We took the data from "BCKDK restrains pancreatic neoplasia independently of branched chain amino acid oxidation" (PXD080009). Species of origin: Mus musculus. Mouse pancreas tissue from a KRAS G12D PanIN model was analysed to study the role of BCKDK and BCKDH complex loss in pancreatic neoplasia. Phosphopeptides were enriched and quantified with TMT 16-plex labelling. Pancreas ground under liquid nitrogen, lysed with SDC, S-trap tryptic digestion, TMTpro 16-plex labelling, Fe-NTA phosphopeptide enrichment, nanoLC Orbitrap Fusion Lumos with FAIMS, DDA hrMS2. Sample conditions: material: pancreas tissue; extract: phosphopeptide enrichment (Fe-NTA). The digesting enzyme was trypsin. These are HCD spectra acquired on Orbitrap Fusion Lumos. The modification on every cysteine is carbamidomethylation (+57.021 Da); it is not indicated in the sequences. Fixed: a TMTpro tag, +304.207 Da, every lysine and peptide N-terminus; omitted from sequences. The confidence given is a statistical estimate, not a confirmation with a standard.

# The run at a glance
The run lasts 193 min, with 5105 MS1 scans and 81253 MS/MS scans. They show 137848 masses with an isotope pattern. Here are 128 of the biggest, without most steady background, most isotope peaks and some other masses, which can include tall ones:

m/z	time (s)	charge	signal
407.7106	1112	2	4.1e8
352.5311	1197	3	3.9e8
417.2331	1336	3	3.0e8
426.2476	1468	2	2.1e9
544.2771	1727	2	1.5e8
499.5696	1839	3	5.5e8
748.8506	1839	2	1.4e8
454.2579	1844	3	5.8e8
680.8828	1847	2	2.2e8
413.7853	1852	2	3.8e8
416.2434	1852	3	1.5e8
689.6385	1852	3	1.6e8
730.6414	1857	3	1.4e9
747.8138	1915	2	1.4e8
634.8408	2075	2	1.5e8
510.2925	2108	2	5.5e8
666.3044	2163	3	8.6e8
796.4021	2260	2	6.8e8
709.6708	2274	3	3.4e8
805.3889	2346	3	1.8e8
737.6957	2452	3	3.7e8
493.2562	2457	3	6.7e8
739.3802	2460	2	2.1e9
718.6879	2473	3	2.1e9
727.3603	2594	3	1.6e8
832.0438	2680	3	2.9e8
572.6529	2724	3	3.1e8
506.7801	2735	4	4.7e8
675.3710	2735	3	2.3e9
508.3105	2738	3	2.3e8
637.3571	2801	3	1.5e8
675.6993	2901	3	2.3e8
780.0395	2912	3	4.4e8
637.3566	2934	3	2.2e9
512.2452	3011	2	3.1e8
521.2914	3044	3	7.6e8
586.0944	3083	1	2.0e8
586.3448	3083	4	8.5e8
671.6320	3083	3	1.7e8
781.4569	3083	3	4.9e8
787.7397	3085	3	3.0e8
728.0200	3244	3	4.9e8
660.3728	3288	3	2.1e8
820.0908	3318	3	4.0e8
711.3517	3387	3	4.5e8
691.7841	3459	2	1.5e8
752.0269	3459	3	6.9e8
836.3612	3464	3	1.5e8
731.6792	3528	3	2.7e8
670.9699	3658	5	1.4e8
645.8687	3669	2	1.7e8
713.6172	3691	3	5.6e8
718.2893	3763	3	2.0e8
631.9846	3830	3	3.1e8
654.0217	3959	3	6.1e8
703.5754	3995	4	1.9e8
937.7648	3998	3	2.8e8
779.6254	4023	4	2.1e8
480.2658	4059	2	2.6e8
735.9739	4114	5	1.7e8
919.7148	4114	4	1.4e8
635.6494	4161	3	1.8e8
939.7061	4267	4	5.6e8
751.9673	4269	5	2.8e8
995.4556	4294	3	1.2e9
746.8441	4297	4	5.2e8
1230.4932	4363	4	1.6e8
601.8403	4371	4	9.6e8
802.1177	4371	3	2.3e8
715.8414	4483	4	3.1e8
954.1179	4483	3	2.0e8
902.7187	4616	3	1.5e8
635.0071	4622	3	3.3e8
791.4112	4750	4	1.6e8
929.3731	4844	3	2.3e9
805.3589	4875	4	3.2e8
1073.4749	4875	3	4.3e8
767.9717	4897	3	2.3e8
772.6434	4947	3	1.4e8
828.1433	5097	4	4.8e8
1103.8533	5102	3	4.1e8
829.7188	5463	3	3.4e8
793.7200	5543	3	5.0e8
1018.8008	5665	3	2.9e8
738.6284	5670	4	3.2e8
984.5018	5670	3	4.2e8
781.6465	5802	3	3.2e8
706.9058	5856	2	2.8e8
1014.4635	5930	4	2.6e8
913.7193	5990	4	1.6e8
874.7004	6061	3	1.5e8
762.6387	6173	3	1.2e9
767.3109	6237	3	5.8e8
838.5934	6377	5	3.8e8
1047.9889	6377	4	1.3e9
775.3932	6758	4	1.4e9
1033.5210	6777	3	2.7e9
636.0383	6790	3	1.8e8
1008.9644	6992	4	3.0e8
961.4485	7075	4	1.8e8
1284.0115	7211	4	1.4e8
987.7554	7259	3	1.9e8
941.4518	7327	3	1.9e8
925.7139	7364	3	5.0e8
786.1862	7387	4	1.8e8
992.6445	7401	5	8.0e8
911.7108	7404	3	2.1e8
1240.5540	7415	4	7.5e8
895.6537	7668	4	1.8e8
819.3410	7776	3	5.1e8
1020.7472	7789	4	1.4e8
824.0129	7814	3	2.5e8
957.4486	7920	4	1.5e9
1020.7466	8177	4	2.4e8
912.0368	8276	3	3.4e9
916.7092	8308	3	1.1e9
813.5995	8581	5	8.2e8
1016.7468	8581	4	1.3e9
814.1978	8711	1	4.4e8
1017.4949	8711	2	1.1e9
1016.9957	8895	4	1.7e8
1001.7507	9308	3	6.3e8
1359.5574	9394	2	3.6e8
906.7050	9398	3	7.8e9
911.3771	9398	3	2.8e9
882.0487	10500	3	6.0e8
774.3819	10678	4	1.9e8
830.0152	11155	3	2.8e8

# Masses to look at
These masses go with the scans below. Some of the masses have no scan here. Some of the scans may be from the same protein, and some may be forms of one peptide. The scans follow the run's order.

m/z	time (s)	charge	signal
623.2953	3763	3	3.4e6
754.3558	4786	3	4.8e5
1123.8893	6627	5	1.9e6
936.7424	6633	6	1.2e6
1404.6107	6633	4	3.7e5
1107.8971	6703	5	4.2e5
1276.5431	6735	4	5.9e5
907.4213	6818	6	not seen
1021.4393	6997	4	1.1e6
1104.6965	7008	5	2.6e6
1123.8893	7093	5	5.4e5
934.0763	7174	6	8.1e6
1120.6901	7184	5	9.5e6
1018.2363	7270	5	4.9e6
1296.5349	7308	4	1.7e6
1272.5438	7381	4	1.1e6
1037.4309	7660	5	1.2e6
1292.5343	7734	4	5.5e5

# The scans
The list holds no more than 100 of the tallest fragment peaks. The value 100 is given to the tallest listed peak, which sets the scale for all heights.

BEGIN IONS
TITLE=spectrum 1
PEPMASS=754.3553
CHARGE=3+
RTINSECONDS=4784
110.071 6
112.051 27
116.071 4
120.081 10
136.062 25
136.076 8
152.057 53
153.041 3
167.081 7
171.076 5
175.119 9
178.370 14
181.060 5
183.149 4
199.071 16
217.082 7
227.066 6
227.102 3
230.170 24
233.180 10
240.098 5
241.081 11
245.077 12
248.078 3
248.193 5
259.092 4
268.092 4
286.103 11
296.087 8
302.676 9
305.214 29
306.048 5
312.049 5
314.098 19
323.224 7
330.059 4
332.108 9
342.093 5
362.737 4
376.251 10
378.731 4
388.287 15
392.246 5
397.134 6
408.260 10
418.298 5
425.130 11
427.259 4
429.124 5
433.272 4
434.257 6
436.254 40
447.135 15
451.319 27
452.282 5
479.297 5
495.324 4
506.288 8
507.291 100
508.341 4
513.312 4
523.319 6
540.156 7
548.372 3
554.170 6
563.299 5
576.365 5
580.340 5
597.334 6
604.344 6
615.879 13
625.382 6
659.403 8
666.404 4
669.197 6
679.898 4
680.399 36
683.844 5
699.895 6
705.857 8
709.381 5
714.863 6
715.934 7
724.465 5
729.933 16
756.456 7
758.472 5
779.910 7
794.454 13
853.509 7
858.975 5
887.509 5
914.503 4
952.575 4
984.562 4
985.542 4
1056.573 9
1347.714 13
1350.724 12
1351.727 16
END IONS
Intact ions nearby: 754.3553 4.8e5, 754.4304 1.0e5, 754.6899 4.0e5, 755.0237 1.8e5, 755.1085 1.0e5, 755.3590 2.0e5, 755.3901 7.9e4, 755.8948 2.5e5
Fragment assignments: 436.254 [b(1)+ +M] | 507.291 [b(2)+ +A] | 604.344 [b(3)+ +P] | 615.879 [b(6)++ +PPK] | 680.399 [b(7)++ +E] | 729.933 [b(8)++ +V] | 794.454 [b(9)++ +E] | 858.975 [b(10)++ +E] | 245.077 [y(2)-H2O+] | 332.108 [y(3)-H3PO4+] | 447.135 [y(4)-H3PO4+] | 408.260 [a(1)+] | 479.297 [a(2)+] | 659.403 [internal PKE] | 724.465 [internal PPPK] | 756.456 [internal PPKE] | 758.472 [internal PKEV] | 853.509 [internal PPPKE] | 887.509 [internal PKEVE] | 952.575 [internal PPPKEV] | 984.562 [internal PPKEVE] | 305.214 [whole tag]
Matches:
1) MAPPPKEVEEDS[+79.9663]ED - almost certain, 99%

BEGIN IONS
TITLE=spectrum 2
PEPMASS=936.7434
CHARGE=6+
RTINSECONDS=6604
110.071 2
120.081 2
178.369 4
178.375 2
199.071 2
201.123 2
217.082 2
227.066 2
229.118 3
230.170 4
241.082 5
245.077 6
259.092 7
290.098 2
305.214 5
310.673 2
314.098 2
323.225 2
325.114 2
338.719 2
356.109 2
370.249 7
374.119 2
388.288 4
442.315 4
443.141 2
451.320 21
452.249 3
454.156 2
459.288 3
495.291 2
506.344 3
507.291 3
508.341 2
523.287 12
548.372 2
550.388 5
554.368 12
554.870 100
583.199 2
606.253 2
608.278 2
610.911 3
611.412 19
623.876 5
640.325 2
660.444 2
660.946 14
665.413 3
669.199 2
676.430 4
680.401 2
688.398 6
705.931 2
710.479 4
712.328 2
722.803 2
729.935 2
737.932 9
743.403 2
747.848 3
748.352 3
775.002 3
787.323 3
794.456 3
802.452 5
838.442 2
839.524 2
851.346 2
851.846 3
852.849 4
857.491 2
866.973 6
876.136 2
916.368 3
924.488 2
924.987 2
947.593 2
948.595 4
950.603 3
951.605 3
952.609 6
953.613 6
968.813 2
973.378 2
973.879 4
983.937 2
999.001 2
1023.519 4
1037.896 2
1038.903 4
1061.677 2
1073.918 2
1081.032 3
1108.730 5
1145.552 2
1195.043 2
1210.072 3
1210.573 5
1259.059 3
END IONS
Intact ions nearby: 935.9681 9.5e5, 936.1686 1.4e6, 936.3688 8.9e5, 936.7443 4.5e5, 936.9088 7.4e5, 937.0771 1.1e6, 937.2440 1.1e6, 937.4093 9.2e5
Fragment assignments: 451.320 [y(1)+ +K] | 442.315 [y(2)++ +K] | 506.344 [y(3)++ +Q] | 1108.730 [y(4)+ +P] | 554.870 [y(4)++] | 370.249 [y(4)+++] | 611.412 [y(5)++ +I] | 660.946 [y(6)++ +V] | 710.479 [y(7)++ +V] | 775.002 [y(8)++ +E] | 839.524 [y(9)++ +E] | 452.249 [b(1)+ +M[+15.9949]] | 523.287 [b(2)+ +A] | 623.876 [b(6)++] | 688.398 [b(7)++ +E] | 737.932 [b(8)++ +V] | 802.452 [b(9)++ +E] | 866.973 [b(10)++ +E] | 924.488 [b(11)++ +D] | 1259.059 [b(16)++] | 459.288 [b(2)-CH4SO+] | 1023.519 [b(13)-H3PO4++] | 1081.032 [b(14)-H3PO4++] | 1145.552 [b(15)-H3PO4++] | 1210.072 [b(16)-H3PO4++] | 495.291 [a(2)+] | 201.123 [internal EV-CO] | 217.082 [internal ED-CO] | 227.066 [internal ED-H2O] | 229.118 [internal EV] | 241.082 [internal EE-H2O] | 245.077 [internal ED] | 259.092 [internal EE] | 356.109 [internal EED-H2O] | 374.119 [internal EED] | 305.214 [whole tag] | 924.987 [b(11)++ M+1] | 1210.573 [b(16)-H3PO4++ M+1]
Matches:
1) M[+15.9949]APPPKEVEEDS[+79.9663]EDEEMS[+79.9663]EDEDDS[+79.9663]S[+79.9663]GEEEVVIPQKK - highly likely, 95%

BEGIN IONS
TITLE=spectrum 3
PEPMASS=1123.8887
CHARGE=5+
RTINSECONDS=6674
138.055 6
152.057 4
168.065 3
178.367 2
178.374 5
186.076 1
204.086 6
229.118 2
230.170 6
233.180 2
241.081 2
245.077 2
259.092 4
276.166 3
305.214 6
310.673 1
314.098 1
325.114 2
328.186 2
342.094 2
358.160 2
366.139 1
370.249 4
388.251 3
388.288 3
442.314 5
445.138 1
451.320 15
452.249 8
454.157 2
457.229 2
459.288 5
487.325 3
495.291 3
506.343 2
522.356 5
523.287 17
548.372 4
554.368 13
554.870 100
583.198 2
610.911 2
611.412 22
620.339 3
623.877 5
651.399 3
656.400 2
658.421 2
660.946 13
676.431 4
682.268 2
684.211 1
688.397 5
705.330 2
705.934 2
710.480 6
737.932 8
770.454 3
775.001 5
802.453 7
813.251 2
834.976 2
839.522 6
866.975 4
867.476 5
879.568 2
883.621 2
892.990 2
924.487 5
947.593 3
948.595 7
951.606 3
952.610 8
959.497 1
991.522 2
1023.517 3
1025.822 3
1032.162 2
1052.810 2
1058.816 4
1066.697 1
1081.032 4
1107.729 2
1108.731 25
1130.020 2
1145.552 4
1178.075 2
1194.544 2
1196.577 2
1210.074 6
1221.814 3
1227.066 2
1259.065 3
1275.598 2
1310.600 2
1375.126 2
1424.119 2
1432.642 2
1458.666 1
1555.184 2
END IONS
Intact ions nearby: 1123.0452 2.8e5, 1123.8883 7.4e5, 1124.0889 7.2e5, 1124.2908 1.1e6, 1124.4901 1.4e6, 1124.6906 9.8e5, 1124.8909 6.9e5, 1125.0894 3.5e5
Same neutral mass as scan 2, at another charge. The peaks in common include scan 2's y(4)+, y(4)++, y(4)+++, y(5)++, y(6)++, y(7)++, y(8)++ and y(9)++.
Fragment assignments: 451.320 [y(1)+ +K] | 883.621 [y(2)+ +K] | 442.314 [y(2)++] | 506.343 [y(3)++ +Q] | 1108.731 [y(4)+ +P] | 554.870 [y(4)++] | 370.249 [y(4)+++] | 1221.814 [y(5)+ +I] | 611.412 [y(5)++] | 660.946 [y(6)++ +V] | 710.480 [y(7)++ +V] | 775.001 [y(8)++ +E] | 839.522 [y(9)++ +E] | 452.249 [b(1)+ +M[+15.9949]] | 523.287 [b(2)+ +A] | 620.339 [b(3)+ +P] | 623.877 [b(6)++ +PPK] | 688.397 [b(7)++ +E] | 737.932 [b(8)++ +V] | 802.453 [b(9)++ +E] | 866.975 [b(10)++ +E] | 924.487 [b(11)++ +D] | 1130.020 [b(14)++ +S[+79.9663]ED] | 1194.544 [b(15)++ +E] | 1259.065 [b(16)++ +E] | 459.288 [b(2)-CH4SO+] | 1023.517 [b(13)-H3PO4++] | 1081.032 [b(14)-H3PO4++] | 1145.552 [b(15)-H3PO4++] | 1210.074 [b(16)-H3PO4++] | 1275.598 [b(17)-H3PO4++] | 495.291 [a(2)+] | 229.118 [internal EV] | 241.081 [internal EE-H2O] | 245.077 [internal ED] | 259.092 [internal EE] | 328.186 [internal EVV] | 358.160 [internal EVE] | 457.229 [internal EEVV] | 658.421 [internal PQK] | 305.214 [whole tag] | 867.476 [b(10)++ M+1]
Matches:
1) M[+15.9949]APPPKEVEEDS[+79.9663]EDEEMS[+79.9663]EDEDDS[+79.9663]S[+79.9663]GEEEVVIPQKK - highly likely, 95%

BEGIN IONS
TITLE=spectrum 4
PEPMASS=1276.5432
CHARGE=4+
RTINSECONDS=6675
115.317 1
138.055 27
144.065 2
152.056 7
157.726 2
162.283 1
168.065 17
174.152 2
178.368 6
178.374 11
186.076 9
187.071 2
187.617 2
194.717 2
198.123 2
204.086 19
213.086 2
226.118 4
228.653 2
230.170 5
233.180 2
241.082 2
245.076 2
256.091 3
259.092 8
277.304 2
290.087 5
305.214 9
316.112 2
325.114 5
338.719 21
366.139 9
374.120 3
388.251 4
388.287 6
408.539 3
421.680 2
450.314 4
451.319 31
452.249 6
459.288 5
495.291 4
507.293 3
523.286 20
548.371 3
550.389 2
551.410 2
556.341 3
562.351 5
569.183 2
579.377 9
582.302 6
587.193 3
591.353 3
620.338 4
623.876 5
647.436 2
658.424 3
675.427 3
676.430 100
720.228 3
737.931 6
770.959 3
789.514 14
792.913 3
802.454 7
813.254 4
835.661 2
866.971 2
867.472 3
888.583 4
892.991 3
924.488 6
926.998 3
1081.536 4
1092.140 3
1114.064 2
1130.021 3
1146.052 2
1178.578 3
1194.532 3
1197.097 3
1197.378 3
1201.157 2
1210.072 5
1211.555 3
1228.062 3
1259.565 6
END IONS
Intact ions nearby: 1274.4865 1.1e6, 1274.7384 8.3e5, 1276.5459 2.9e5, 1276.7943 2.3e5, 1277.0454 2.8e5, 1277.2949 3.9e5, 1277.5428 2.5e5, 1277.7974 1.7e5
Fragment assignments: 451.319 [y(1)+ +K] | 579.377 [y(2)+ +Q] | 676.430 [y(3)+ +P] | 338.719 [y(3)++] | 789.514 [y(4)+ +I] | 888.583 [y(5)+ +V] | 452.249 [b(1)+ +M[+15.9949]] | 523.286 [b(2)+ +A] | 620.338 [b(3)+ +P] | 623.876 [b(6)++ +PPK] | 737.931 [b(8)++ +EV] | 802.454 [b(9)++ +E] | 866.971 [b(10)++ +E] | 924.488 [b(11)++ +D] | 1130.021 [b(14)++ +S[+79.9663]ED] | 1194.532 [b(15)++ +E] | 562.351 [y(2)-NH3+] | 658.424 [y(3)-H2O+] | 459.288 [b(2)-CH4SO+] | 556.341 [b(3)-CH4SO+] | 1210.072 [b(16)-H3PO4++] | 495.291 [a(2)+] | 187.071 [internal GE] | 198.123 [internal PQ-CO] | 226.118 [internal PQ] | 241.082 [internal EE-H2O] | 245.076 [internal ED] | 259.092 [internal EE] | 316.112 [internal GEE] | 374.120 [internal EED] | 305.214 [whole tag] | 867.472 [b(10)++ M+1]
Matches:
1) M[+15.9949]APPPKEVEEDS[+79.9663]EDEEMSEDEDDS[+79.9663]S[+79.9663]GEEEVVIPQK - less likely, 30%
2) M[+15.9949]APPPKEVEEDS[+79.9663]EDEEMS[+79.9663]EDEDDS[+79.9663]SGEEEVVIPQK - less likely, 25%
3) M[+15.9949]APPPKEVEEDS[+79.9663]EDEEMS[+79.9663]EDEDDSS[+79.9663]GEEEVVIPQK - less likely, 25%
4) other - less likely, 20%
Localization is not certain.

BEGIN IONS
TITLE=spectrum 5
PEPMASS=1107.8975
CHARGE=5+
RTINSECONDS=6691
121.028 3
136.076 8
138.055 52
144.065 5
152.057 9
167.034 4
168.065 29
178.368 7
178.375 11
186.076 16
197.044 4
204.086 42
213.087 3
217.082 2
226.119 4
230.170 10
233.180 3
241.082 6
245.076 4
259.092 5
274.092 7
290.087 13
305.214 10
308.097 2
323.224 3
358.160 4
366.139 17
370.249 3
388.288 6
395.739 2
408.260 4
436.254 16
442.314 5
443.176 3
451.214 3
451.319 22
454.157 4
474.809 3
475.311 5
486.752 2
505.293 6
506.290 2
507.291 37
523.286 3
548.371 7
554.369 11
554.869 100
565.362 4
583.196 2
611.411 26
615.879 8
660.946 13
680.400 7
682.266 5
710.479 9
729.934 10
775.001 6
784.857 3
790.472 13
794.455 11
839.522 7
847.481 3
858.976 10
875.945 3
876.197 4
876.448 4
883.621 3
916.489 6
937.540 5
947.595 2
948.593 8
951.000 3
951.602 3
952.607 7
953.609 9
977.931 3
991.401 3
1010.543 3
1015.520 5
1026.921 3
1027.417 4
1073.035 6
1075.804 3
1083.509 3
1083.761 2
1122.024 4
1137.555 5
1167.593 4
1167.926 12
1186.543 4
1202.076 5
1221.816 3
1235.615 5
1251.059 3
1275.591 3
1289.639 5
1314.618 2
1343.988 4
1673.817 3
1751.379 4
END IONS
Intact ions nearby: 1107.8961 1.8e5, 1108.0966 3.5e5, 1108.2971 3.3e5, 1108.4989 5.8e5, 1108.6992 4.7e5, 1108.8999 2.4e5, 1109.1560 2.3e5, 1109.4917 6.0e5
Fragment assignments: 451.319 [y(1)+ +K] | 883.621 [y(2)+ +K] | 442.314 [y(2)++] | 554.869 [y(4)++ +PQ] | 370.249 [y(4)+++] | 1221.816 [y(5)+ +I] | 611.411 [y(5)++] | 660.946 [y(6)++ +V] | 710.479 [y(7)++ +V] | 775.001 [y(8)++ +E] | 839.522 [y(9)++ +E] | 436.254 [b(1)+ +M] | 507.291 [b(2)+ +A] | 615.879 [b(6)++] | 680.400 [b(7)++ +E] | 729.934 [b(8)++ +V] | 794.455 [b(9)++ +E] | 858.976 [b(10)++ +E] | 916.489 [b(11)++ +D] | 1122.024 [b(14)++ +S[+79.9663]ED] | 1186.543 [b(15)++ +E] | 1251.059 [b(16)++ +E] | 951.000 [b(12)-H3PO4++] | 1015.520 [b(13)-H3PO4++] | 1073.035 [b(14)-H3PO4++] | 1137.555 [b(15)-H3PO4++] | 1202.076 [b(16)-H3PO4++] | 1275.591 [b(17)-H3PO4++] | 408.260 [a(1)+] | 217.082 [internal SE] | 226.119 [internal PQ] | 241.082 [internal EE-H2O] | 245.076 [internal ED] | 259.092 [internal EE] | 358.160 [internal EVE] | 305.214 [whole tag]
Matches:
1) MAPPPKEVEEDS[+79.9663]EDEEM[+15.9949]SEDEDDS[+79.9663]S[+79.9663]GEEEVVIPQKK - about even, 45%
2) MAPPPKEVEEDS[+79.9663]EDEEM[+15.9949]S[+79.9663]EDEDDS[+79.9663]SGEEEVVIPQKK - less likely, 30%
3) MAPPPKEVEEDS[+79.9663]EDEEM[+15.9949]S[+79.9663]EDEDDSS[+79.9663]GEEEVVIPQKK - less likely, 25%
Localization is not certain.

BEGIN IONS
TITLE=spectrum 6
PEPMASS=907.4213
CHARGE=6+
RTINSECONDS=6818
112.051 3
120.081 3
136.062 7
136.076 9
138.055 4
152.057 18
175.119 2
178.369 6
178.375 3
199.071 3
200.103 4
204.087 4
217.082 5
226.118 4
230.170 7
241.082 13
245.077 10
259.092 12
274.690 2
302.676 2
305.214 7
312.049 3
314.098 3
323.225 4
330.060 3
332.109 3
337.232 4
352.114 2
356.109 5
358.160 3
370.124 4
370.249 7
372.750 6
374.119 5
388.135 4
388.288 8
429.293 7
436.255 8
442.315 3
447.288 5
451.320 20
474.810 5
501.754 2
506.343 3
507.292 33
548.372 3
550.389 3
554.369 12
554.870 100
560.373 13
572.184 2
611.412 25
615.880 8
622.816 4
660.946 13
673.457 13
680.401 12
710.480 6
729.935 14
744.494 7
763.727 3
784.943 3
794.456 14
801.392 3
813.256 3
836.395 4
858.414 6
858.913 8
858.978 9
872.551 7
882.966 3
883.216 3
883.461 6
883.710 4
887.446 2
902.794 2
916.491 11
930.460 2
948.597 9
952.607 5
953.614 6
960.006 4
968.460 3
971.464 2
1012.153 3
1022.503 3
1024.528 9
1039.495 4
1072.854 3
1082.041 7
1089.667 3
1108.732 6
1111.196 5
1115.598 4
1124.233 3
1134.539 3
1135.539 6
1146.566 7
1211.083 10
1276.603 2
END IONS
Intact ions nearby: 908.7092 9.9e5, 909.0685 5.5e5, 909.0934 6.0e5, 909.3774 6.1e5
Fragment assignments: 451.320 [y(1)+ +K] | 442.315 [y(2)++ +K] | 506.343 [y(3)++ +Q] | 1108.732 [y(4)+ +P] | 554.870 [y(4)++] | 370.249 [y(4)+++] | 611.412 [y(5)++ +I] | 660.946 [y(6)++ +V] | 710.480 [y(7)++ +V] | 436.255 [b(1)+ +M] | 507.292 [b(2)+ +A] | 615.880 [b(6)++] | 680.401 [b(7)++ +E] | 729.935 [b(8)++ +V] | 794.456 [b(9)++ +E] | 858.978 [b(10)++ +E] | 916.491 [b(11)++ +D] | 960.006 [b(12)++ +S] | 1024.528 [b(13)++ +E] | 1082.041 [b(14)++ +D] | 1146.566 [b(15)++ +E] | 1211.083 [b(16)++ +E] | 1276.603 [b(17)++ +M] | 199.071 [internal SE-H2O] | 217.082 [internal SE] | 226.118 [internal PQ] | 241.082 [internal EE-H2O] | 245.077 [internal ED] | 259.092 [internal EE] | 314.098 [internal EDS-H2O] | 332.109 [internal EDS] | 356.109 [internal EED-H2O] | 358.160 [internal EVE] | 370.124 [internal EEE-H2O] | 374.119 [internal EED] | 388.135 [internal EEE] | 305.214 [whole tag]
Matches:
1) MAPPPKEVEEDSEDEEMSEDEDDS[+79.9663]S[+79.9663]GEEEVVIPQKK - about even, 40%
2) MAPPPKEVEEDSEDEEMS[+79.9663]EDEDDS[+79.9663]SGEEEVVIPQKK - less likely, 30%
3) MAPPPKEVEEDSEDEEMS[+79.9663]EDEDDSS[+79.9663]GEEEVVIPQKK - less likely, 30%
Localization is not certain.

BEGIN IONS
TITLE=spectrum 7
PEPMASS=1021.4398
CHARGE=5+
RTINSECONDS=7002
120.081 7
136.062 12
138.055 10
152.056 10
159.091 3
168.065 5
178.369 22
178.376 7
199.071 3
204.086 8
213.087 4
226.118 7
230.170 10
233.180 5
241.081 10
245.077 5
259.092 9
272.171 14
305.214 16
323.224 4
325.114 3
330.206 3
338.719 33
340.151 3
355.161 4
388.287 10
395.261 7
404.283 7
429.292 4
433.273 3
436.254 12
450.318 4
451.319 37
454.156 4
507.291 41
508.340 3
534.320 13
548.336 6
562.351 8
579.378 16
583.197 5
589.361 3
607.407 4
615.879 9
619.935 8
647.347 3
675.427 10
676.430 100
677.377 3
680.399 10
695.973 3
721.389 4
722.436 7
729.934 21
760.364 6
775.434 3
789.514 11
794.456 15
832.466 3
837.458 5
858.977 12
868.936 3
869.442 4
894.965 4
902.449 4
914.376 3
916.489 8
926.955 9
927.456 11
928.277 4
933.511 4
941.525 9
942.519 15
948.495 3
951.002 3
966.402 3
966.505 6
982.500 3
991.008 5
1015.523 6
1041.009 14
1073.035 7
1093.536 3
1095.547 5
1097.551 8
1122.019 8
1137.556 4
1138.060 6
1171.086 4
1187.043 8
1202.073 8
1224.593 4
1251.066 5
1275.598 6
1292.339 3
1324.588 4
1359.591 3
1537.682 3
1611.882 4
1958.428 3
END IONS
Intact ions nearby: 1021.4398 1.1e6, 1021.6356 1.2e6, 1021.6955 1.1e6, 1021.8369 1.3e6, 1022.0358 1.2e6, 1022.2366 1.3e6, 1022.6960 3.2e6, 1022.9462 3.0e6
Fragment assignments: 451.319 [y(1)+ +K] | 579.378 [y(2)+ +Q] | 676.430 [y(3)+ +P] | 338.719 [y(3)++] | 789.514 [y(4)+ +I] | 395.261 [y(4)++] | 436.254 [b(1)+ +M] | 507.291 [b(2)+ +A] | 615.879 [b(6)++] | 680.399 [b(7)++ +E] | 729.934 [b(8)++ +V] | 794.456 [b(9)++ +E] | 858.977 [b(10)++ +E] | 916.489 [b(11)++ +D] | 1122.019 [b(14)++ +S[+79.9663]ED] | 1251.066 [b(16)++ +EE] | 1324.588 [b(17)++ +M[+15.9949]] | 562.351 [y(2)-NH3+] | 330.206 [y(3)-NH3++] | 951.002 [b(12)-H3PO4++] | 1015.523 [b(13)-H3PO4++] | 1073.035 [b(14)-H3PO4++] | 1137.556 [b(15)-H3PO4++] | 1202.073 [b(16)-H3PO4++] | 1275.598 [b(17)-H3PO4++] | 1359.591 [b(18)-NH3++] | 226.118 [internal PQ] | 241.081 [internal EE-H2O] | 245.077 [internal ED] | 259.092 [internal EE] | 305.214 [whole tag] | 1138.060 [b(15)-H3PO4++ M+1]
Matches:
1) MAPPPKEVEEDS[+79.9663]EDEEM[+15.9949]SEDEDDS[+79.9663]S[+79.9663]GEEEVVIPQK - about even, 45%
2) MAPPPKEVEEDS[+79.9663]EDEEM[+15.9949]S[+79.9663]EDEDDS[+79.9663]SGEEEVVIPQK - less likely, 30%
3) MAPPPKEVEEDS[+79.9663]EDEEM[+15.9949]S[+79.9663]EDEDDSS[+79.9663]GEEEVVIPQK - less likely, 25%
Localization is not certain.

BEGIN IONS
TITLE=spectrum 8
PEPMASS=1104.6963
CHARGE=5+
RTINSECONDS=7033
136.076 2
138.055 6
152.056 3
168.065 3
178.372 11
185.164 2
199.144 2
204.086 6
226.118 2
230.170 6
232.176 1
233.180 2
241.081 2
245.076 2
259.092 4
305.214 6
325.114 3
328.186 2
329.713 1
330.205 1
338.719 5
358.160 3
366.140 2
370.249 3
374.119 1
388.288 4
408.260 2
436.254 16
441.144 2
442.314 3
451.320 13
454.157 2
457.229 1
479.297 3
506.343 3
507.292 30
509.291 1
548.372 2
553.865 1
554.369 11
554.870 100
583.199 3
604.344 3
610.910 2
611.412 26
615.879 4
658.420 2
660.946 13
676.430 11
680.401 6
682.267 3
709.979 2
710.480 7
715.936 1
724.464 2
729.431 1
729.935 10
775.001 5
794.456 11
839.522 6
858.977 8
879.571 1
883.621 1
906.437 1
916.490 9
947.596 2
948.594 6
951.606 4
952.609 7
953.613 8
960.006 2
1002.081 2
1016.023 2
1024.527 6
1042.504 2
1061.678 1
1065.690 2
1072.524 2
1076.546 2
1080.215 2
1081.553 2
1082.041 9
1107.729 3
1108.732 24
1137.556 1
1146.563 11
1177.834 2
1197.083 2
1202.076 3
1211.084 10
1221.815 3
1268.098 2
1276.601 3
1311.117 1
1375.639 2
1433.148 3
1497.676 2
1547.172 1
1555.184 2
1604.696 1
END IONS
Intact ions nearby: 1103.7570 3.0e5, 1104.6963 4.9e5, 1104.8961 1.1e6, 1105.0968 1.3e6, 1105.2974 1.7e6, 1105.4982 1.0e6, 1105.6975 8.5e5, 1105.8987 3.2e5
Relative to scan 3, this peptide measures about 95.96 Da lighter. Shared peaks include that scan's y(4)++, y(4)+++, y(5)+, y(5)++, y(6)++, y(7)++, y(8)++ and y(9)++. Shifted by that mass, divided by the ion's charge: scan 3's b(14)++ to 1082.041, b(15)++ to 1146.563, b(16)++ to 1211.084.
Fragment assignments: 451.320 [y(1)+ +K] | 883.621 [y(2)+ +K] | 442.314 [y(2)++] | 506.343 [y(3)++ +Q] | 1108.732 [y(4)+ +P] | 554.870 [y(4)++] | 370.249 [y(4)+++] | 1221.815 [y(5)+ +I] | 611.412 [y(5)++] | 660.946 [y(6)++ +V] | 710.480 [y(7)++ +V] | 775.001 [y(8)++ +E] | 839.522 [y(9)++ +E] | 436.254 [b(1)+ +M] | 507.292 [b(2)+ +A] | 604.344 [b(3)+ +P] | 615.879 [b(6)++ +PPK] | 680.401 [b(7)++ +E] | 729.935 [b(8)++ +V] | 794.456 [b(9)++ +E] | 858.977 [b(10)++ +E] | 916.490 [b(11)++ +D] | 960.006 [b(12)++ +S] | 1024.527 [b(13)++ +E] | 1082.041 [b(14)++ +D] | 1146.563 [b(15)++ +E] | 1211.084 [b(16)++ +E] | 1276.601 [b(17)++ +M] | 1016.023 [b(13)-NH3++] | 1137.556 [b(15)-H2O++] | 1202.076 [b(16)-H2O++] | 1268.098 [b(17)-NH3++] | 1311.117 [b(18)-H3PO4++] | 1375.639 [b(19)-H3PO4++] | 1433.148 [b(20)-H3PO4++] | 1497.676 [b(21)-H3PO4++] | 1555.184 [b(22)-H3PO4++] | 408.260 [a(1)+] | 479.297 [a(2)+] | 199.144 [internal VV] | 226.118 [internal PQ] | 241.081 [internal EE-H2O] | 245.076 [internal ED] | 259.092 [internal EE] | 328.186 [internal EVV] | 358.160 [internal EVE] | 374.119 [internal EED] | 457.229 [internal EEVV] | 658.420 [internal PQK] | 724.464 [internal PPPK] | 305.214 [whole tag]
Matches:
1) MAPPPKEVEEDSEDEEMS[+79.9663]EDEDDS[+79.9663]S[+79.9663]GEEEVVIPQKK - highly likely, 95%

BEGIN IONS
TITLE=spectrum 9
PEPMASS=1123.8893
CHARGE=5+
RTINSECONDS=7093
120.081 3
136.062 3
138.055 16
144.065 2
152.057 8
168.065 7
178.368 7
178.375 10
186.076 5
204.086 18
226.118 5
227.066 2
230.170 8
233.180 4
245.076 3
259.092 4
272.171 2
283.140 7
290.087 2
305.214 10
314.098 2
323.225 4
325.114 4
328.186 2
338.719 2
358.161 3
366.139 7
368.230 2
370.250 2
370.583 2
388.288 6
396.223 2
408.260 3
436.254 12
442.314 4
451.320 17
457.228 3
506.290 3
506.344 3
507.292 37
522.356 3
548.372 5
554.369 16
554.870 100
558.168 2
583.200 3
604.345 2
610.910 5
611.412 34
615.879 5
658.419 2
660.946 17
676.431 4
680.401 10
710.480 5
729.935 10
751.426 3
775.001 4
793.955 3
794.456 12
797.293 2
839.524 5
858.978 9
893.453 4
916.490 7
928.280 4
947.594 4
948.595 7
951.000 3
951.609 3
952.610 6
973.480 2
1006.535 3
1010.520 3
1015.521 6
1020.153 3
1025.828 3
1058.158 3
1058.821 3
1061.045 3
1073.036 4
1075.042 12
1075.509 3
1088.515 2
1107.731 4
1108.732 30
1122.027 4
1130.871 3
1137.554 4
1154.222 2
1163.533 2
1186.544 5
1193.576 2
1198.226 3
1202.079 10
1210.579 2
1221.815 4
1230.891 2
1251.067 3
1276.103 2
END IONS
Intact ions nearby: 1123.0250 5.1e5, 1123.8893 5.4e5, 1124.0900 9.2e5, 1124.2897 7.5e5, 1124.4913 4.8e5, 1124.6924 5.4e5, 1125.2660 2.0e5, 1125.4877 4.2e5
Same precursor as scan 3, but 7 min later. A modification may sit on another residue here, which would move the fragments between the two sites. The peaks in common include that scan's y(4)++, y(4)+++, y(5)+, y(5)++, y(6)++, y(7)++, y(8)++ and y(9)++.
Fragment assignments: 451.320 [y(1)+ +K] | 442.314 [y(2)++ +K] | 506.344 [y(3)++ +Q] | 1108.732 [y(4)+ +P] | 554.870 [y(4)++] | 370.250 [y(4)+++] | 1221.815 [y(5)+ +I] | 611.412 [y(5)++] | 660.946 [y(6)++ +V] | 710.480 [y(7)++ +V] | 775.001 [y(8)++ +E] | 839.524 [y(9)++ +E] | 436.254 [b(1)+ +M] | 507.292 [b(2)+ +A] | 604.345 [b(3)+ +P] | 615.879 [b(6)++ +PPK] | 680.401 [b(7)++ +E] | 729.935 [b(8)++ +V] | 794.456 [b(9)++ +E] | 858.978 [b(10)++ +E] | 916.490 [b(11)++ +D] | 1122.027 [b(14)++ +S[+79.9663]ED] | 1186.544 [b(15)++ +E] | 1251.067 [b(16)++ +E] | 951.000 [b(12)-H3PO4++] | 1015.521 [b(13)-H3PO4++] | 1073.036 [b(14)-H3PO4++] | 1137.554 [b(15)-H3PO4++] | 1202.079 [b(16)-H3PO4++] | 408.260 [a(1)+] | 226.118 [internal PQ] | 227.066 [internal ED-H2O] | 245.076 [internal ED] | 259.092 [internal EE] | 328.186 [internal EVV] | 358.161 [internal EVE] | 457.228 [internal EEVV] | 658.419 [internal PQK] | 305.214 [whole tag] | 370.583 [y(4)+++ M+1]
Matches:
1) MAPPPKEVEEDS[+79.9663]EDEEM[+15.9949]S[+79.9663]EDEDDS[+79.9663]S[+79.9663]GEEEVVIPQKK - almost certain, 98%

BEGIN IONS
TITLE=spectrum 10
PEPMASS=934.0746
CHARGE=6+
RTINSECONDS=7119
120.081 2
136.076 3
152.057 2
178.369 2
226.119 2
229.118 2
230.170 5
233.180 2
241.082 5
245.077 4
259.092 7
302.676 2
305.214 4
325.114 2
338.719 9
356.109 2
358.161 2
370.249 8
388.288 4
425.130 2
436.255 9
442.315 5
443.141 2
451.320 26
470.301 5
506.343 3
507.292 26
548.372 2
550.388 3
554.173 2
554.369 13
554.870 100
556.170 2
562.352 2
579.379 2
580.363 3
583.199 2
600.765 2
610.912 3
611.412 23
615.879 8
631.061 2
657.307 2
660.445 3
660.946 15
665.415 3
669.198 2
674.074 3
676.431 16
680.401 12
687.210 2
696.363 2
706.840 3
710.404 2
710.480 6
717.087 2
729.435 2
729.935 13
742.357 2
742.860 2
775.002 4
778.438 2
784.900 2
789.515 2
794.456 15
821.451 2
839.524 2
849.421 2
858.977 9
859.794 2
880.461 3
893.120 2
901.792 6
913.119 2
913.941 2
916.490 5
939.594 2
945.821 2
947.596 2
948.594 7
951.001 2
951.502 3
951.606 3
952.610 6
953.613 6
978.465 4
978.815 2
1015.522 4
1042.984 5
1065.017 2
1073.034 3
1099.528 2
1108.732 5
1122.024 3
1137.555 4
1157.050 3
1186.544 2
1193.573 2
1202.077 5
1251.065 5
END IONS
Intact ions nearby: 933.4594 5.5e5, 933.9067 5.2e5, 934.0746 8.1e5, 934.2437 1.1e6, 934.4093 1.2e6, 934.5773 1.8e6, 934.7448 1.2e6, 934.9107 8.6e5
Compared with scan 8, this peptide measures about 79.96 Da heavier. The peaks in common include scan 8's y(4)+, y(4)++, y(4)+++, y(5)++, y(6)++, y(7)++, y(8)++ and y(9)++. Moved by the same mass, divided by the ion's charge: that scan's b(14)++ to 1122.024, b(15)++ to 1186.544, b(16)++ to 1251.065.
Fragment assignments: 451.320 [y(1)+ +K] | 442.315 [y(2)++ +K] | 506.343 [y(3)++ +Q] | 1108.732 [y(4)+ +P] | 554.870 [y(4)++] | 370.249 [y(4)+++] | 611.412 [y(5)++ +I] | 660.946 [y(6)++ +V] | 710.480 [y(7)++ +V] | 775.002 [y(8)++ +E] | 839.524 [y(9)++ +E] | 436.255 [b(1)+ +M] | 507.292 [b(2)+ +A] | 615.879 [b(6)++] | 680.401 [b(7)++ +E] | 729.935 [b(8)++ +V] | 794.456 [b(9)++ +E] | 858.977 [b(10)++ +E] | 916.490 [b(11)++ +D] | 1122.024 [b(14)++ +S[+79.9663]ED] | 1186.544 [b(15)++ +E] | 1251.065 [b(16)++ +E] | 951.001 [b(12)-H3PO4++] | 1015.522 [b(13)-H3PO4++] | 1073.034 [b(14)-H3PO4++] | 1137.555 [b(15)-H3PO4++] | 1202.077 [b(16)-H3PO4++] | 226.119 [internal PQ] | 229.118 [internal EV] | 241.082 [internal EE-H2O] | 245.077 [internal ED] | 259.092 [internal EE] | 358.161 [internal EVE] | 562.352 [internal KE] | 305.214 [whole tag] | 951.502 [b(12)-H3PO4++ M+1]
Matches:
1) MAPPPKEVEEDS[+79.9663]EDEEMS[+79.9663]EDEDDS[+79.9663]S[+79.9663]GEEEVVIPQKK - almost certain, 98%

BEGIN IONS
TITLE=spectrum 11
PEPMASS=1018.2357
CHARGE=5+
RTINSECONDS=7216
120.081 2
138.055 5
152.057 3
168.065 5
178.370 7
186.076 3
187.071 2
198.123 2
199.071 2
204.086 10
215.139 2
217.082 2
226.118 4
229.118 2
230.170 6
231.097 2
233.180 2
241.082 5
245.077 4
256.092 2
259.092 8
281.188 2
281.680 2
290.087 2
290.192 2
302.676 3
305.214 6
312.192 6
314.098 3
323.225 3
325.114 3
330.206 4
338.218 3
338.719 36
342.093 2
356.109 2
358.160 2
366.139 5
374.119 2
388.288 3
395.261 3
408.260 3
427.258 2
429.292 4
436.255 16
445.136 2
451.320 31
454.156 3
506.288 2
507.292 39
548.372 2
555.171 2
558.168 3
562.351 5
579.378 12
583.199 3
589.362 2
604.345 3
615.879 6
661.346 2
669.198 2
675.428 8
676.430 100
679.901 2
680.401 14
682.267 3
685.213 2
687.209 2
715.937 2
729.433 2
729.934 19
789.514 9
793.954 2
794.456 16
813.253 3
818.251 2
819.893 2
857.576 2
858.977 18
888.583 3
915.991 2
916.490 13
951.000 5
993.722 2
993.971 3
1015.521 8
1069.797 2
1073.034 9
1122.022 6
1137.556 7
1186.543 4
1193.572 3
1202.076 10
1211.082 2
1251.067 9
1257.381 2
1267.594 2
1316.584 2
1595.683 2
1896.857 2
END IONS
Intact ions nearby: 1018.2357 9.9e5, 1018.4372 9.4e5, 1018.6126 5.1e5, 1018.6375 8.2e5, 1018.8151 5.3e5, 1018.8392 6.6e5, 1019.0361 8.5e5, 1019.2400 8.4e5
Relative to scan 8, this peptide measures about 432.30 Da lighter. Shared peaks include that scan's b(3)+, b(6)++, b(7)++, b(8)++, b(9)++, b(10)++, b(11)++ and y(1)+. Shifted by that mass, divided by the ion's charge: scan 8's y(3)++ to 290.192 (y(2)++ here), y(4)+ to 676.430 (y(3)+ here), y(4)++ to 338.719 (y(3)++ here), y(5)+ to 789.514 (y(4)+ here), y(5)++ to 395.261 (y(4)++ here).
Fragment assignments: 451.320 [y(1)+ +K] | 579.378 [y(2)+ +Q] | 290.192 [y(2)++] | 676.430 [y(3)+ +P] | 338.719 [y(3)++] | 789.514 [y(4)+ +I] | 395.261 [y(4)++] | 888.583 [y(5)+ +V] | 436.255 [b(1)+ +M] | 507.292 [b(2)+ +A] | 604.345 [b(3)+ +P] | 615.879 [b(6)++ +PPK] | 680.401 [b(7)++ +E] | 729.934 [b(8)++ +V] | 794.456 [b(9)++ +E] | 858.977 [b(10)++ +E] | 916.490 [b(11)++ +D] | 1122.022 [b(14)++ +S[+79.9663]ED] | 1186.543 [b(15)++ +E] | 1251.067 [b(16)++ +E] | 1316.584 [b(17)++ +M] | 562.351 [y(2)-NH3+] | 281.680 [y(2)-NH3++] | 330.206 [y(3)-NH3++] | 951.000 [b(12)-H3PO4++] | 1015.521 [b(13)-H3PO4++] | 1073.034 [b(14)-H3PO4++] | 1137.556 [b(15)-H3PO4++] | 1202.076 [b(16)-H3PO4++] | 1267.594 [b(17)-H3PO4++] | 408.260 [a(1)+] | 187.071 [internal GE] | 198.123 [internal PQ-CO] | 199.071 [internal SE-H2O] | 217.082 [internal SE] | 226.118 [internal PQ] | 229.118 [internal EV] | 231.097 [internal EE-CO] | 241.082 [internal EE-H2O] | 245.077 [internal ED] | 259.092 [internal EE] | 356.109 [internal EED-H2O] | 358.160 [internal EVE] | 374.119 [internal EED] | 305.214 [whole tag]
Matches:
1) MAPPPKEVEEDS[+79.9663]EDEEMSEDEDDS[+79.9663]S[+79.9663]GEEEVVIPQK - about even, 50%
2) MAPPPKEVEEDS[+79.9663]EDEEMS[+79.9663]EDEDDS[+79.9663]SGEEEVVIPQK - less likely, 25%
3) MAPPPKEVEEDS[+79.9663]EDEEMS[+79.9663]EDEDDSS[+79.9663]GEEEVVIPQK - less likely, 20%
Localization is not certain.

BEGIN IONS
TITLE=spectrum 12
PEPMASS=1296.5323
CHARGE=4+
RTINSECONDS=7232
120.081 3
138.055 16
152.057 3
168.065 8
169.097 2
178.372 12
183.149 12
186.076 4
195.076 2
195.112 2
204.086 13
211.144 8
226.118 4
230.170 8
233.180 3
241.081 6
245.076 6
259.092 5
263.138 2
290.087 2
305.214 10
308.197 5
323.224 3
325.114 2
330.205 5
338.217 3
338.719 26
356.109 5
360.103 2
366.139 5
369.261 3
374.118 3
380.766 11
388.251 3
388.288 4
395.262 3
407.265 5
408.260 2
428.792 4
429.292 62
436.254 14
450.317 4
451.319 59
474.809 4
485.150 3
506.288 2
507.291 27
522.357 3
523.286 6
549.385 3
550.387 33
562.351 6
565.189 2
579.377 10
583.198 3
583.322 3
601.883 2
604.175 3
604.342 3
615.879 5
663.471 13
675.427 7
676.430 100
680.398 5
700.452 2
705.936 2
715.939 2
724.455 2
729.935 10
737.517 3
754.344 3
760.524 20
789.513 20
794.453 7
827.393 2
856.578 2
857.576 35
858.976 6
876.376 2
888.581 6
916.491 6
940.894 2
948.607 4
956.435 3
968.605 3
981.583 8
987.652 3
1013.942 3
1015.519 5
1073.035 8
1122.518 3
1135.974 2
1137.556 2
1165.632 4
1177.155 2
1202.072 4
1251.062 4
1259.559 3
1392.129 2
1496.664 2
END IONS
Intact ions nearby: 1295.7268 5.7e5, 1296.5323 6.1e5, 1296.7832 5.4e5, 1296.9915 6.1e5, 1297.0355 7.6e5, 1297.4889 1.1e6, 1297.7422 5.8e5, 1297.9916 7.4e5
Compared with scan 3, this peptide measures about 432.31 Da lighter. Recurring here: scan 3's y(1)+. Moved by the same mass, divided by the ion's charge: that scan's y(4)+ to 676.430 (y(3)+ here), y(4)++ to 338.719 (y(3)++ here), y(5)+ to 789.513 (y(4)+ here), y(5)++ to 395.262 (y(4)++ here).
Fragment assignments: 451.319 [y(1)+ +K] | 579.377 [y(2)+ +Q] | 676.430 [y(3)+ +P] | 338.719 [y(3)++] | 789.513 [y(4)+ +I] | 395.262 [y(4)++] | 888.581 [y(5)+ +V] | 987.652 [y(6)+ +V] | 436.254 [b(1)+ +M] | 507.291 [b(2)+ +A] | 604.342 [b(3)+ +P] | 615.879 [b(6)++ +PPK] | 680.398 [b(7)++ +E] | 729.935 [b(8)++ +V] | 794.453 [b(9)++ +E] | 858.976 [b(10)++ +E] | 916.491 [b(11)++ +D] | 1251.062 [b(16)++] | 562.351 [y(2)-NH3+] | 330.205 [y(3)-NH3++] | 1015.519 [b(13)-H3PO4++] | 1073.035 [b(14)-H3PO4++] | 1137.556 [b(15)-H3PO4++] | 1202.072 [b(16)-H3PO4++] | 408.260 [a(1)+] | 169.097 [internal AP] | 183.149 [internal IP-CO] | 195.112 [internal PP] | 211.144 [internal IP] | 226.118 [internal PQ] | 241.081 [internal EE-H2O] | 245.076 [internal ED] | 259.092 [internal EE] | 356.109 [internal EED-H2O] | 360.103 [internal DED] | 374.118 [internal EED] | 305.214 [whole tag]
Matches:
1) MAPPPKEVEEDS[+79.9663]EDEEM[+15.9949]S[+79.9663]EDEDDS[+79.9663]S[+79.9663]GEEEVVIPQK - highly likely, 95%

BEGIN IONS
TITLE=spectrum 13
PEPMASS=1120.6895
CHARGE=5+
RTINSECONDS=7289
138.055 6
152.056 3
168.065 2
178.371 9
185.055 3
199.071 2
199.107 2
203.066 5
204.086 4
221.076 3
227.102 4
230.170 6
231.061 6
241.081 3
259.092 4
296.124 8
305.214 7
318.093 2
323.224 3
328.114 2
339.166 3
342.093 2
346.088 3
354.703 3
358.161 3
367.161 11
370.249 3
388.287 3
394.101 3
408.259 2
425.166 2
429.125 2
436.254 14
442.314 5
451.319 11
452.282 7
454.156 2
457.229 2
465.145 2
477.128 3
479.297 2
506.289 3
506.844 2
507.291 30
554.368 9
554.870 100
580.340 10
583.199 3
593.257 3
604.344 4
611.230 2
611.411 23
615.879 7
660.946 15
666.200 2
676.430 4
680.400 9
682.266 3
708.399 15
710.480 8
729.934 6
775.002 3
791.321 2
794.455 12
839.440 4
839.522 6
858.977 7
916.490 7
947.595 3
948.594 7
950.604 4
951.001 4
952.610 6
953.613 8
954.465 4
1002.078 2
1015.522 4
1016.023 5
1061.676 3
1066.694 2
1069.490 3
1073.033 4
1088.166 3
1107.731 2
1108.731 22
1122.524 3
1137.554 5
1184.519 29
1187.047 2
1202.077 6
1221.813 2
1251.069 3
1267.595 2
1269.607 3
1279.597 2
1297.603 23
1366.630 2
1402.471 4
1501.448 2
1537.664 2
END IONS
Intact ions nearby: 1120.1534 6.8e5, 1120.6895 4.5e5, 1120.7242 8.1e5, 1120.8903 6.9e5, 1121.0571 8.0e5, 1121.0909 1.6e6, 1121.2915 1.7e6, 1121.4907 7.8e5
Same neutral mass as scan 10, in a different charge state, but 3 min later. Shared peaks include scan 10's y(4)+, y(4)++, y(4)+++, y(5)++, y(6)++, y(7)++, y(8)++ and y(9)++.
Fragment assignments: 451.319 [y(1)+ +K] | 442.314 [y(2)++ +K] | 1108.731 [y(4)+ +PQ] | 554.870 [y(4)++] | 370.249 [y(4)+++] | 1221.813 [y(5)+ +I] | 611.411 [y(5)++] | 660.946 [y(6)++ +V] | 710.480 [y(7)++ +V] | 775.002 [y(8)++ +E] | 839.522 [y(9)++ +E] | 436.254 [b(1)+ +M] | 507.291 [b(2)+ +A] | 604.344 [b(3)+ +P] | 615.879 [b(6)++ +PPK] | 680.400 [b(7)++ +E] | 729.934 [b(8)++ +V] | 794.455 [b(9)++ +E] | 858.977 [b(10)++ +E] | 916.490 [b(11)++ +D] | 1251.069 [b(16)++] | 951.001 [b(12)-H3PO4++] | 1015.522 [b(13)-H3PO4++] | 1073.033 [b(14)-H3PO4++] | 1137.554 [b(15)-H3PO4++] | 1202.077 [b(16)-H3PO4++] | 1267.595 [b(17)-H3PO4++] | 1537.664 [b(21)-H3PO4++] | 408.259 [a(1)+] | 479.297 [a(2)+] | 203.066 [internal DD-CO] | 231.061 [internal DD] | 241.081 [internal EE-H2O] | 259.092 [internal EE] | 358.161 [internal EVE] | 457.229 [internal EEVV] | 305.214 [whole tag] | 1016.023 [b(13)-H3PO4++ M+1]
Matches:
1) MAPPPKEVEEDS[+79.9663]EDEEMS[+79.9663]EDEDDS[+79.9663]S[+79.9663]GEEEVVIPQKK - almost certain, 98%

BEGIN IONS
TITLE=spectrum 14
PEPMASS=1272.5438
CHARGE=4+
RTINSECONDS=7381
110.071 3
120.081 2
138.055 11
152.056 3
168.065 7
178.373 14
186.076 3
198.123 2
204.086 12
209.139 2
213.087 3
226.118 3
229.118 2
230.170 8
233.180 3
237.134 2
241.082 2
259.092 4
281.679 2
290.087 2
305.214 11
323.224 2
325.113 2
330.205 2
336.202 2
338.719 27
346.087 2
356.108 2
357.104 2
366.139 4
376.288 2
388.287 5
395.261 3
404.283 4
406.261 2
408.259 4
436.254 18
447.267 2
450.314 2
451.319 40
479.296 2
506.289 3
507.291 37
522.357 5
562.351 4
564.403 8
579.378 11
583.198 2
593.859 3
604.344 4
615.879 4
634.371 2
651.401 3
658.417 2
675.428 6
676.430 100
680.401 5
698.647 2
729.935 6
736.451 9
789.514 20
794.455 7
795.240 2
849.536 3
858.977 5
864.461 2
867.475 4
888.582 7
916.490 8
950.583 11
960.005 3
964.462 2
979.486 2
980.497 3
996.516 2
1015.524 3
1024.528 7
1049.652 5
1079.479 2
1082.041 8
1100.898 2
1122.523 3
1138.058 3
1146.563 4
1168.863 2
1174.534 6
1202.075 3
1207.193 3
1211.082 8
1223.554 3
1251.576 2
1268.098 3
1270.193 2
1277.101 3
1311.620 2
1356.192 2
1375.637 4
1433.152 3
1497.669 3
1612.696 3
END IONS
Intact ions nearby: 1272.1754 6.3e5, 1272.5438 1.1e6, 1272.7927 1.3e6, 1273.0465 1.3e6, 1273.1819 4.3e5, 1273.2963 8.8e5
Compared with scan 12, this peptide measures about 95.95 Da lighter. The peaks in common include that scan's b(11)++, y(1)+, y(2)+, y(3)+, y(3)++, y(4)+, y(4)++ and y(5)+.
Fragment assignments: 451.319 [y(1)+ +K] | 579.378 [y(2)+ +Q] | 676.430 [y(3)+ +P] | 338.719 [y(3)++] | 789.514 [y(4)+ +I] | 395.261 [y(4)++] | 888.582 [y(5)+ +V] | 436.254 [b(1)+ +M] | 507.291 [b(2)+ +A] | 604.344 [b(3)+ +P] | 615.879 [b(6)++ +PPK] | 680.401 [b(7)++ +E] | 729.935 [b(8)++ +V] | 794.455 [b(9)++ +E] | 858.977 [b(10)++ +E] | 916.490 [b(11)++ +D] | 960.005 [b(12)++ +S] | 1024.528 [b(13)++ +E] | 1082.041 [b(14)++ +D] | 1146.563 [b(15)++ +E] | 1211.082 [b(16)++ +E] | 562.351 [y(2)-NH3+] | 281.679 [y(2)-NH3++] | 658.417 [y(3)-H2O+] | 330.205 [y(3)-NH3++] | 1015.524 [b(13)-H2O++] | 1138.058 [b(15)-NH3++] | 1202.075 [b(16)-H2O++] | 1268.098 [b(17)-NH3++] | 1375.637 [b(19)-H3PO4++] | 1433.152 [b(20)-H3PO4++] | 1497.669 [b(21)-H3PO4++] | 1612.696 [b(23)-H3PO4++] | 408.259 [a(1)+] | 479.296 [a(2)+] | 198.123 [internal PQ-CO] | 226.118 [internal PQ] | 229.118 [internal EV] | 241.082 [internal EE-H2O] | 259.092 [internal EE] | 305.214 [whole tag]
Matches:
1) MAPPPKEVEEDSEDEEMS[+79.9663]EDEDDS[+79.9663]S[+79.9663]GEEEVVIPQK - highly likely, 90%

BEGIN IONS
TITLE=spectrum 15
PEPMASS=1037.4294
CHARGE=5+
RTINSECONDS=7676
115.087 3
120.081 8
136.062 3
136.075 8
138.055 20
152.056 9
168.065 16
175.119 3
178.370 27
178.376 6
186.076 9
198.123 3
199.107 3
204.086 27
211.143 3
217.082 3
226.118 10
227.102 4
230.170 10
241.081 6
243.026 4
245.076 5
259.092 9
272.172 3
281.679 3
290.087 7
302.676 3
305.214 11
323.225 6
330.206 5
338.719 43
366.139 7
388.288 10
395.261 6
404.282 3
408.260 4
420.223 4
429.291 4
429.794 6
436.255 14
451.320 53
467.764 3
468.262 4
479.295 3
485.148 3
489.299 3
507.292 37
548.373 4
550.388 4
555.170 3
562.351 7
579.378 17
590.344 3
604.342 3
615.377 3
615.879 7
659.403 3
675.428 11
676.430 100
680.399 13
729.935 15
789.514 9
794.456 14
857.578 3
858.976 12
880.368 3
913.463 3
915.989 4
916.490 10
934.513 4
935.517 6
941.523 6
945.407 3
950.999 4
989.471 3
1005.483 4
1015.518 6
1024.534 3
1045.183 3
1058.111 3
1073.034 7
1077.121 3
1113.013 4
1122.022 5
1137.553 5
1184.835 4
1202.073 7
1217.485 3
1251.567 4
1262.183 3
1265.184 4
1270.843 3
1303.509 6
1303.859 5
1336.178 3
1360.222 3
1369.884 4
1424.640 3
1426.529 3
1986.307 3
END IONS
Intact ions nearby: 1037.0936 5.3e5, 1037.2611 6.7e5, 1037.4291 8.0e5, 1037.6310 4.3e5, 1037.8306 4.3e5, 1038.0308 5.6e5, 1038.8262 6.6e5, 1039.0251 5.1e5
The same neutral mass as scan 12, in a different charge state, but 7 min later. Shared peaks include that scan's b(10)++, b(11)++, y(1)+, y(2)+, y(3)+, y(3)++, y(4)+ and y(4)++.
Fragment assignments: 451.320 [y(1)+ +K] | 579.378 [y(2)+ +Q] | 676.430 [y(3)+ +P] | 338.719 [y(3)++] | 789.514 [y(4)+ +I] | 395.261 [y(4)++] | 436.255 [b(1)+ +M] | 507.292 [b(2)+ +A] | 604.342 [b(3)+ +P] | 615.879 [b(6)++ +PPK] | 680.399 [b(7)++ +E] | 729.935 [b(8)++ +V] | 794.456 [b(9)++ +E] | 858.976 [b(10)++ +E] | 916.490 [b(11)++ +D] | 1122.022 [b(14)++ +S[+79.9663]ED] | 562.351 [y(2)-NH3+] | 281.679 [y(2)-NH3++] | 659.403 [y(3)-NH3+] | 330.206 [y(3)-NH3++] | 950.999 [b(12)-H3PO4++] | 1015.518 [b(13)-H3PO4++] | 1073.034 [b(14)-H3PO4++] | 1113.013 [b(14)-H2O++] | 1137.553 [b(15)-H3PO4++] | 1202.073 [b(16)-H3PO4++] | 408.260 [a(1)+] | 479.295 [a(2)+] | 198.123 [internal PQ-CO] | 211.143 [internal IP] | 217.082 [internal ED-CO] | 226.118 [internal PQ] | 241.081 [internal EE-H2O] | 245.076 [internal ED] | 259.092 [internal EE] | 305.214 [whole tag]
Matches:
1) MAPPPKEVEEDS[+79.9663]EDEEM[+15.9949]S[+79.9663]EDEDDS[+79.9663]S[+79.9663]GEEEVVIPQK - almost certain, 98%

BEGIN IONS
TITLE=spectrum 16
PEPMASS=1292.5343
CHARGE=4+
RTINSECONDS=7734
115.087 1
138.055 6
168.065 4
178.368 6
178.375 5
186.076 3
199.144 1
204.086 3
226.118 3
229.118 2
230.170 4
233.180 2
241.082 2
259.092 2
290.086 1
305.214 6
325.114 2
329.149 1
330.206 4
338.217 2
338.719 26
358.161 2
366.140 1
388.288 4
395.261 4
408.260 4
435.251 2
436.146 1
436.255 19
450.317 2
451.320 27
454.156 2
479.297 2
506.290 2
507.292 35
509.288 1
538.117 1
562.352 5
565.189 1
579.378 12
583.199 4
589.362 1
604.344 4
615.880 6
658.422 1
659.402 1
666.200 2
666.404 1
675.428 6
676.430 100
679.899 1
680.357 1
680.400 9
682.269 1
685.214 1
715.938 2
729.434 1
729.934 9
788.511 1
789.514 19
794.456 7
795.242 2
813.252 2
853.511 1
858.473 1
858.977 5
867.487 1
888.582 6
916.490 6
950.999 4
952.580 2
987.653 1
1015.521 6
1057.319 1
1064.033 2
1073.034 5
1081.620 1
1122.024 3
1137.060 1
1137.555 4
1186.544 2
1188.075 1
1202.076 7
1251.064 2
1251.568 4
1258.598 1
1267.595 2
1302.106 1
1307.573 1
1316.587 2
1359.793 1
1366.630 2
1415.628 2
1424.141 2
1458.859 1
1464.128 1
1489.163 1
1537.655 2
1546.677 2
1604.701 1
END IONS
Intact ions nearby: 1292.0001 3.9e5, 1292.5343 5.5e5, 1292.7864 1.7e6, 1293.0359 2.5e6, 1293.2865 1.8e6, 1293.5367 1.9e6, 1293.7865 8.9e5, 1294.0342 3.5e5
Compared with scan 14, the neutral mass is about 79.96 Da heavier. Shared peaks include that scan's b(11)++, y(1)+, y(2)+, y(3)+, y(3)++, y(4)+, y(4)++ and y(5)+. Shifted by that mass, divided by the ion's charge: scan 14's b(14)++ to 1122.024, b(15)++ to 1186.544, b(16)++ to 1251.064.
Fragment assignments: 451.320 [y(1)+ +K] | 579.378 [y(2)+ +Q] | 676.430 [y(3)+ +P] | 338.719 [y(3)++] | 789.514 [y(4)+ +I] | 395.261 [y(4)++] | 888.582 [y(5)+ +V] | 987.653 [y(6)+ +V] | 436.255 [b(1)+ +M] | 507.292 [b(2)+ +A] | 604.344 [b(3)+ +P] | 615.880 [b(6)++ +PPK] | 1359.793 [b(7)+ +E] | 680.400 [b(7)++] | 1458.859 [b(8)+ +V] | 729.934 [b(8)++] | 794.456 [b(9)++ +E] | 858.977 [b(10)++ +E] | 916.490 [b(11)++ +D] | 1122.024 [b(14)++ +S[+79.9663]ED] | 1186.544 [b(15)++ +E] | 1251.064 [b(16)++ +E] | 1316.587 [b(17)++ +M] | 562.352 [y(2)-NH3+] | 658.422 [y(3)-H2O+] | 659.402 [y(3)-NH3+] | 330.206 [y(3)-NH3++] | 950.999 [b(12)-H3PO4++] | 1015.521 [b(13)-H3PO4++] | 1073.034 [b(14)-H3PO4++] | 1137.555 [b(15)-H3PO4++] | 1202.076 [b(16)-H3PO4++] | 1267.595 [b(17)-H3PO4++] | 1307.573 [b(17)-H2O++] | 1415.628 [b(19)-H3PO4++] | 1537.655 [b(21)-H3PO4++] | 408.260 [a(1)+] | 479.297 [a(2)+] | 199.144 [internal VV] | 226.118 [internal PQ] | 229.118 [internal EV] | 241.082 [internal EE-H2O] | 259.092 [internal EE] | 358.161 [internal EVE] | 853.511 [internal PPPKE] | 952.580 [internal PPPKEV] | 305.214 [whole tag] | 1251.568 [b(16)++ M+1]
Matches:
1) MAPPPKEVEEDS[+79.9663]EDEEMS[+79.9663]EDEDDS[+79.9663]S[+79.9663]GEEEVVIPQK - almost certain, 98%

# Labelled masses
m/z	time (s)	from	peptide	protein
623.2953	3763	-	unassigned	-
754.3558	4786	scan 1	MAPPPKEVEEDS[+79.9663]ED	Ncl
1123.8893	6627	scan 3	M[+15.9949]APPPKEVEEDS[+79.9663]EDEEMS[+79.9663]EDEDDS[+79.9663]S[+79.9663]GEEEVVIPQKK	Ncl
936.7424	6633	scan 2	M[+15.9949]APPPKEVEEDS[+79.9663]EDEEMS[+79.9663]EDEDDS[+79.9663]S[+79.9663]GEEEVVIPQKK	Ncl
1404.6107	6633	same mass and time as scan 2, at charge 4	M[+15.9949]APPPKEVEEDS[+79.9663]EDEEMS[+79.9663]EDEDDS[+79.9663]S[+79.9663]GEEEVVIPQKK	Ncl
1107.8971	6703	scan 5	MAPPPKEVEEDS[+79.9663]EDEEM[+15.9949]SEDEDDS[+79.9663]S[+79.9663]GEEEVVIPQKK (site uncertain)	Ncl
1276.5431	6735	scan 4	M[+15.9949]APPPKEVEEDS[+79.9663]EDEEMSEDEDDS[+79.9663]S[+79.9663]GEEEVVIPQK (site uncertain)	Ncl
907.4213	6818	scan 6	MAPPPKEVEEDSEDEEMSEDEDDS[+79.9663]S[+79.9663]GEEEVVIPQKK (site uncertain)	Ncl
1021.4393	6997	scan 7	MAPPPKEVEEDS[+79.9663]EDEEM[+15.9949]SEDEDDS[+79.9663]S[+79.9663]GEEEVVIPQK (site uncertain)	Ncl
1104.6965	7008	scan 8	MAPPPKEVEEDSEDEEMS[+79.9663]EDEDDS[+79.9663]S[+79.9663]GEEEVVIPQKK	Ncl
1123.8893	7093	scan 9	MAPPPKEVEEDS[+79.9663]EDEEM[+15.9949]S[+79.9663]EDEDDS[+79.9663]S[+79.9663]GEEEVVIPQKK	Ncl
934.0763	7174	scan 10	MAPPPKEVEEDS[+79.9663]EDEEMS[+79.9663]EDEDDS[+79.9663]S[+79.9663]GEEEVVIPQKK	Ncl
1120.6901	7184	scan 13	MAPPPKEVEEDS[+79.9663]EDEEMS[+79.9663]EDEDDS[+79.9663]S[+79.9663]GEEEVVIPQKK	Ncl
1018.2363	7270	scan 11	MAPPPKEVEEDS[+79.9663]EDEEMSEDEDDS[+79.9663]S[+79.9663]GEEEVVIPQK (site uncertain)	Ncl
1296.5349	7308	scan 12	MAPPPKEVEEDS[+79.9663]EDEEM[+15.9949]S[+79.9663]EDEDDS[+79.9663]S[+79.9663]GEEEVVIPQK	Ncl
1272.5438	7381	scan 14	MAPPPKEVEEDSEDEEMS[+79.9663]EDEDDS[+79.9663]S[+79.9663]GEEEVVIPQK	Ncl
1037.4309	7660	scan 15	MAPPPKEVEEDS[+79.9663]EDEEM[+15.9949]S[+79.9663]EDEDDS[+79.9663]S[+79.9663]GEEEVVIPQK	Ncl
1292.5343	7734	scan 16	MAPPPKEVEEDS[+79.9663]EDEEMS[+79.9663]EDEDDS[+79.9663]S[+79.9663]GEEEVVIPQK	Ncl

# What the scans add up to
- Scans 1, 2, 3, 4, 5, 6, 7, 8, 9, 10, 11, 12, 13, 14, 15 and 16: 3 peptides of Nucleolin (Ncl, P09405). These scans cover residues 17-52 of its 707 residues.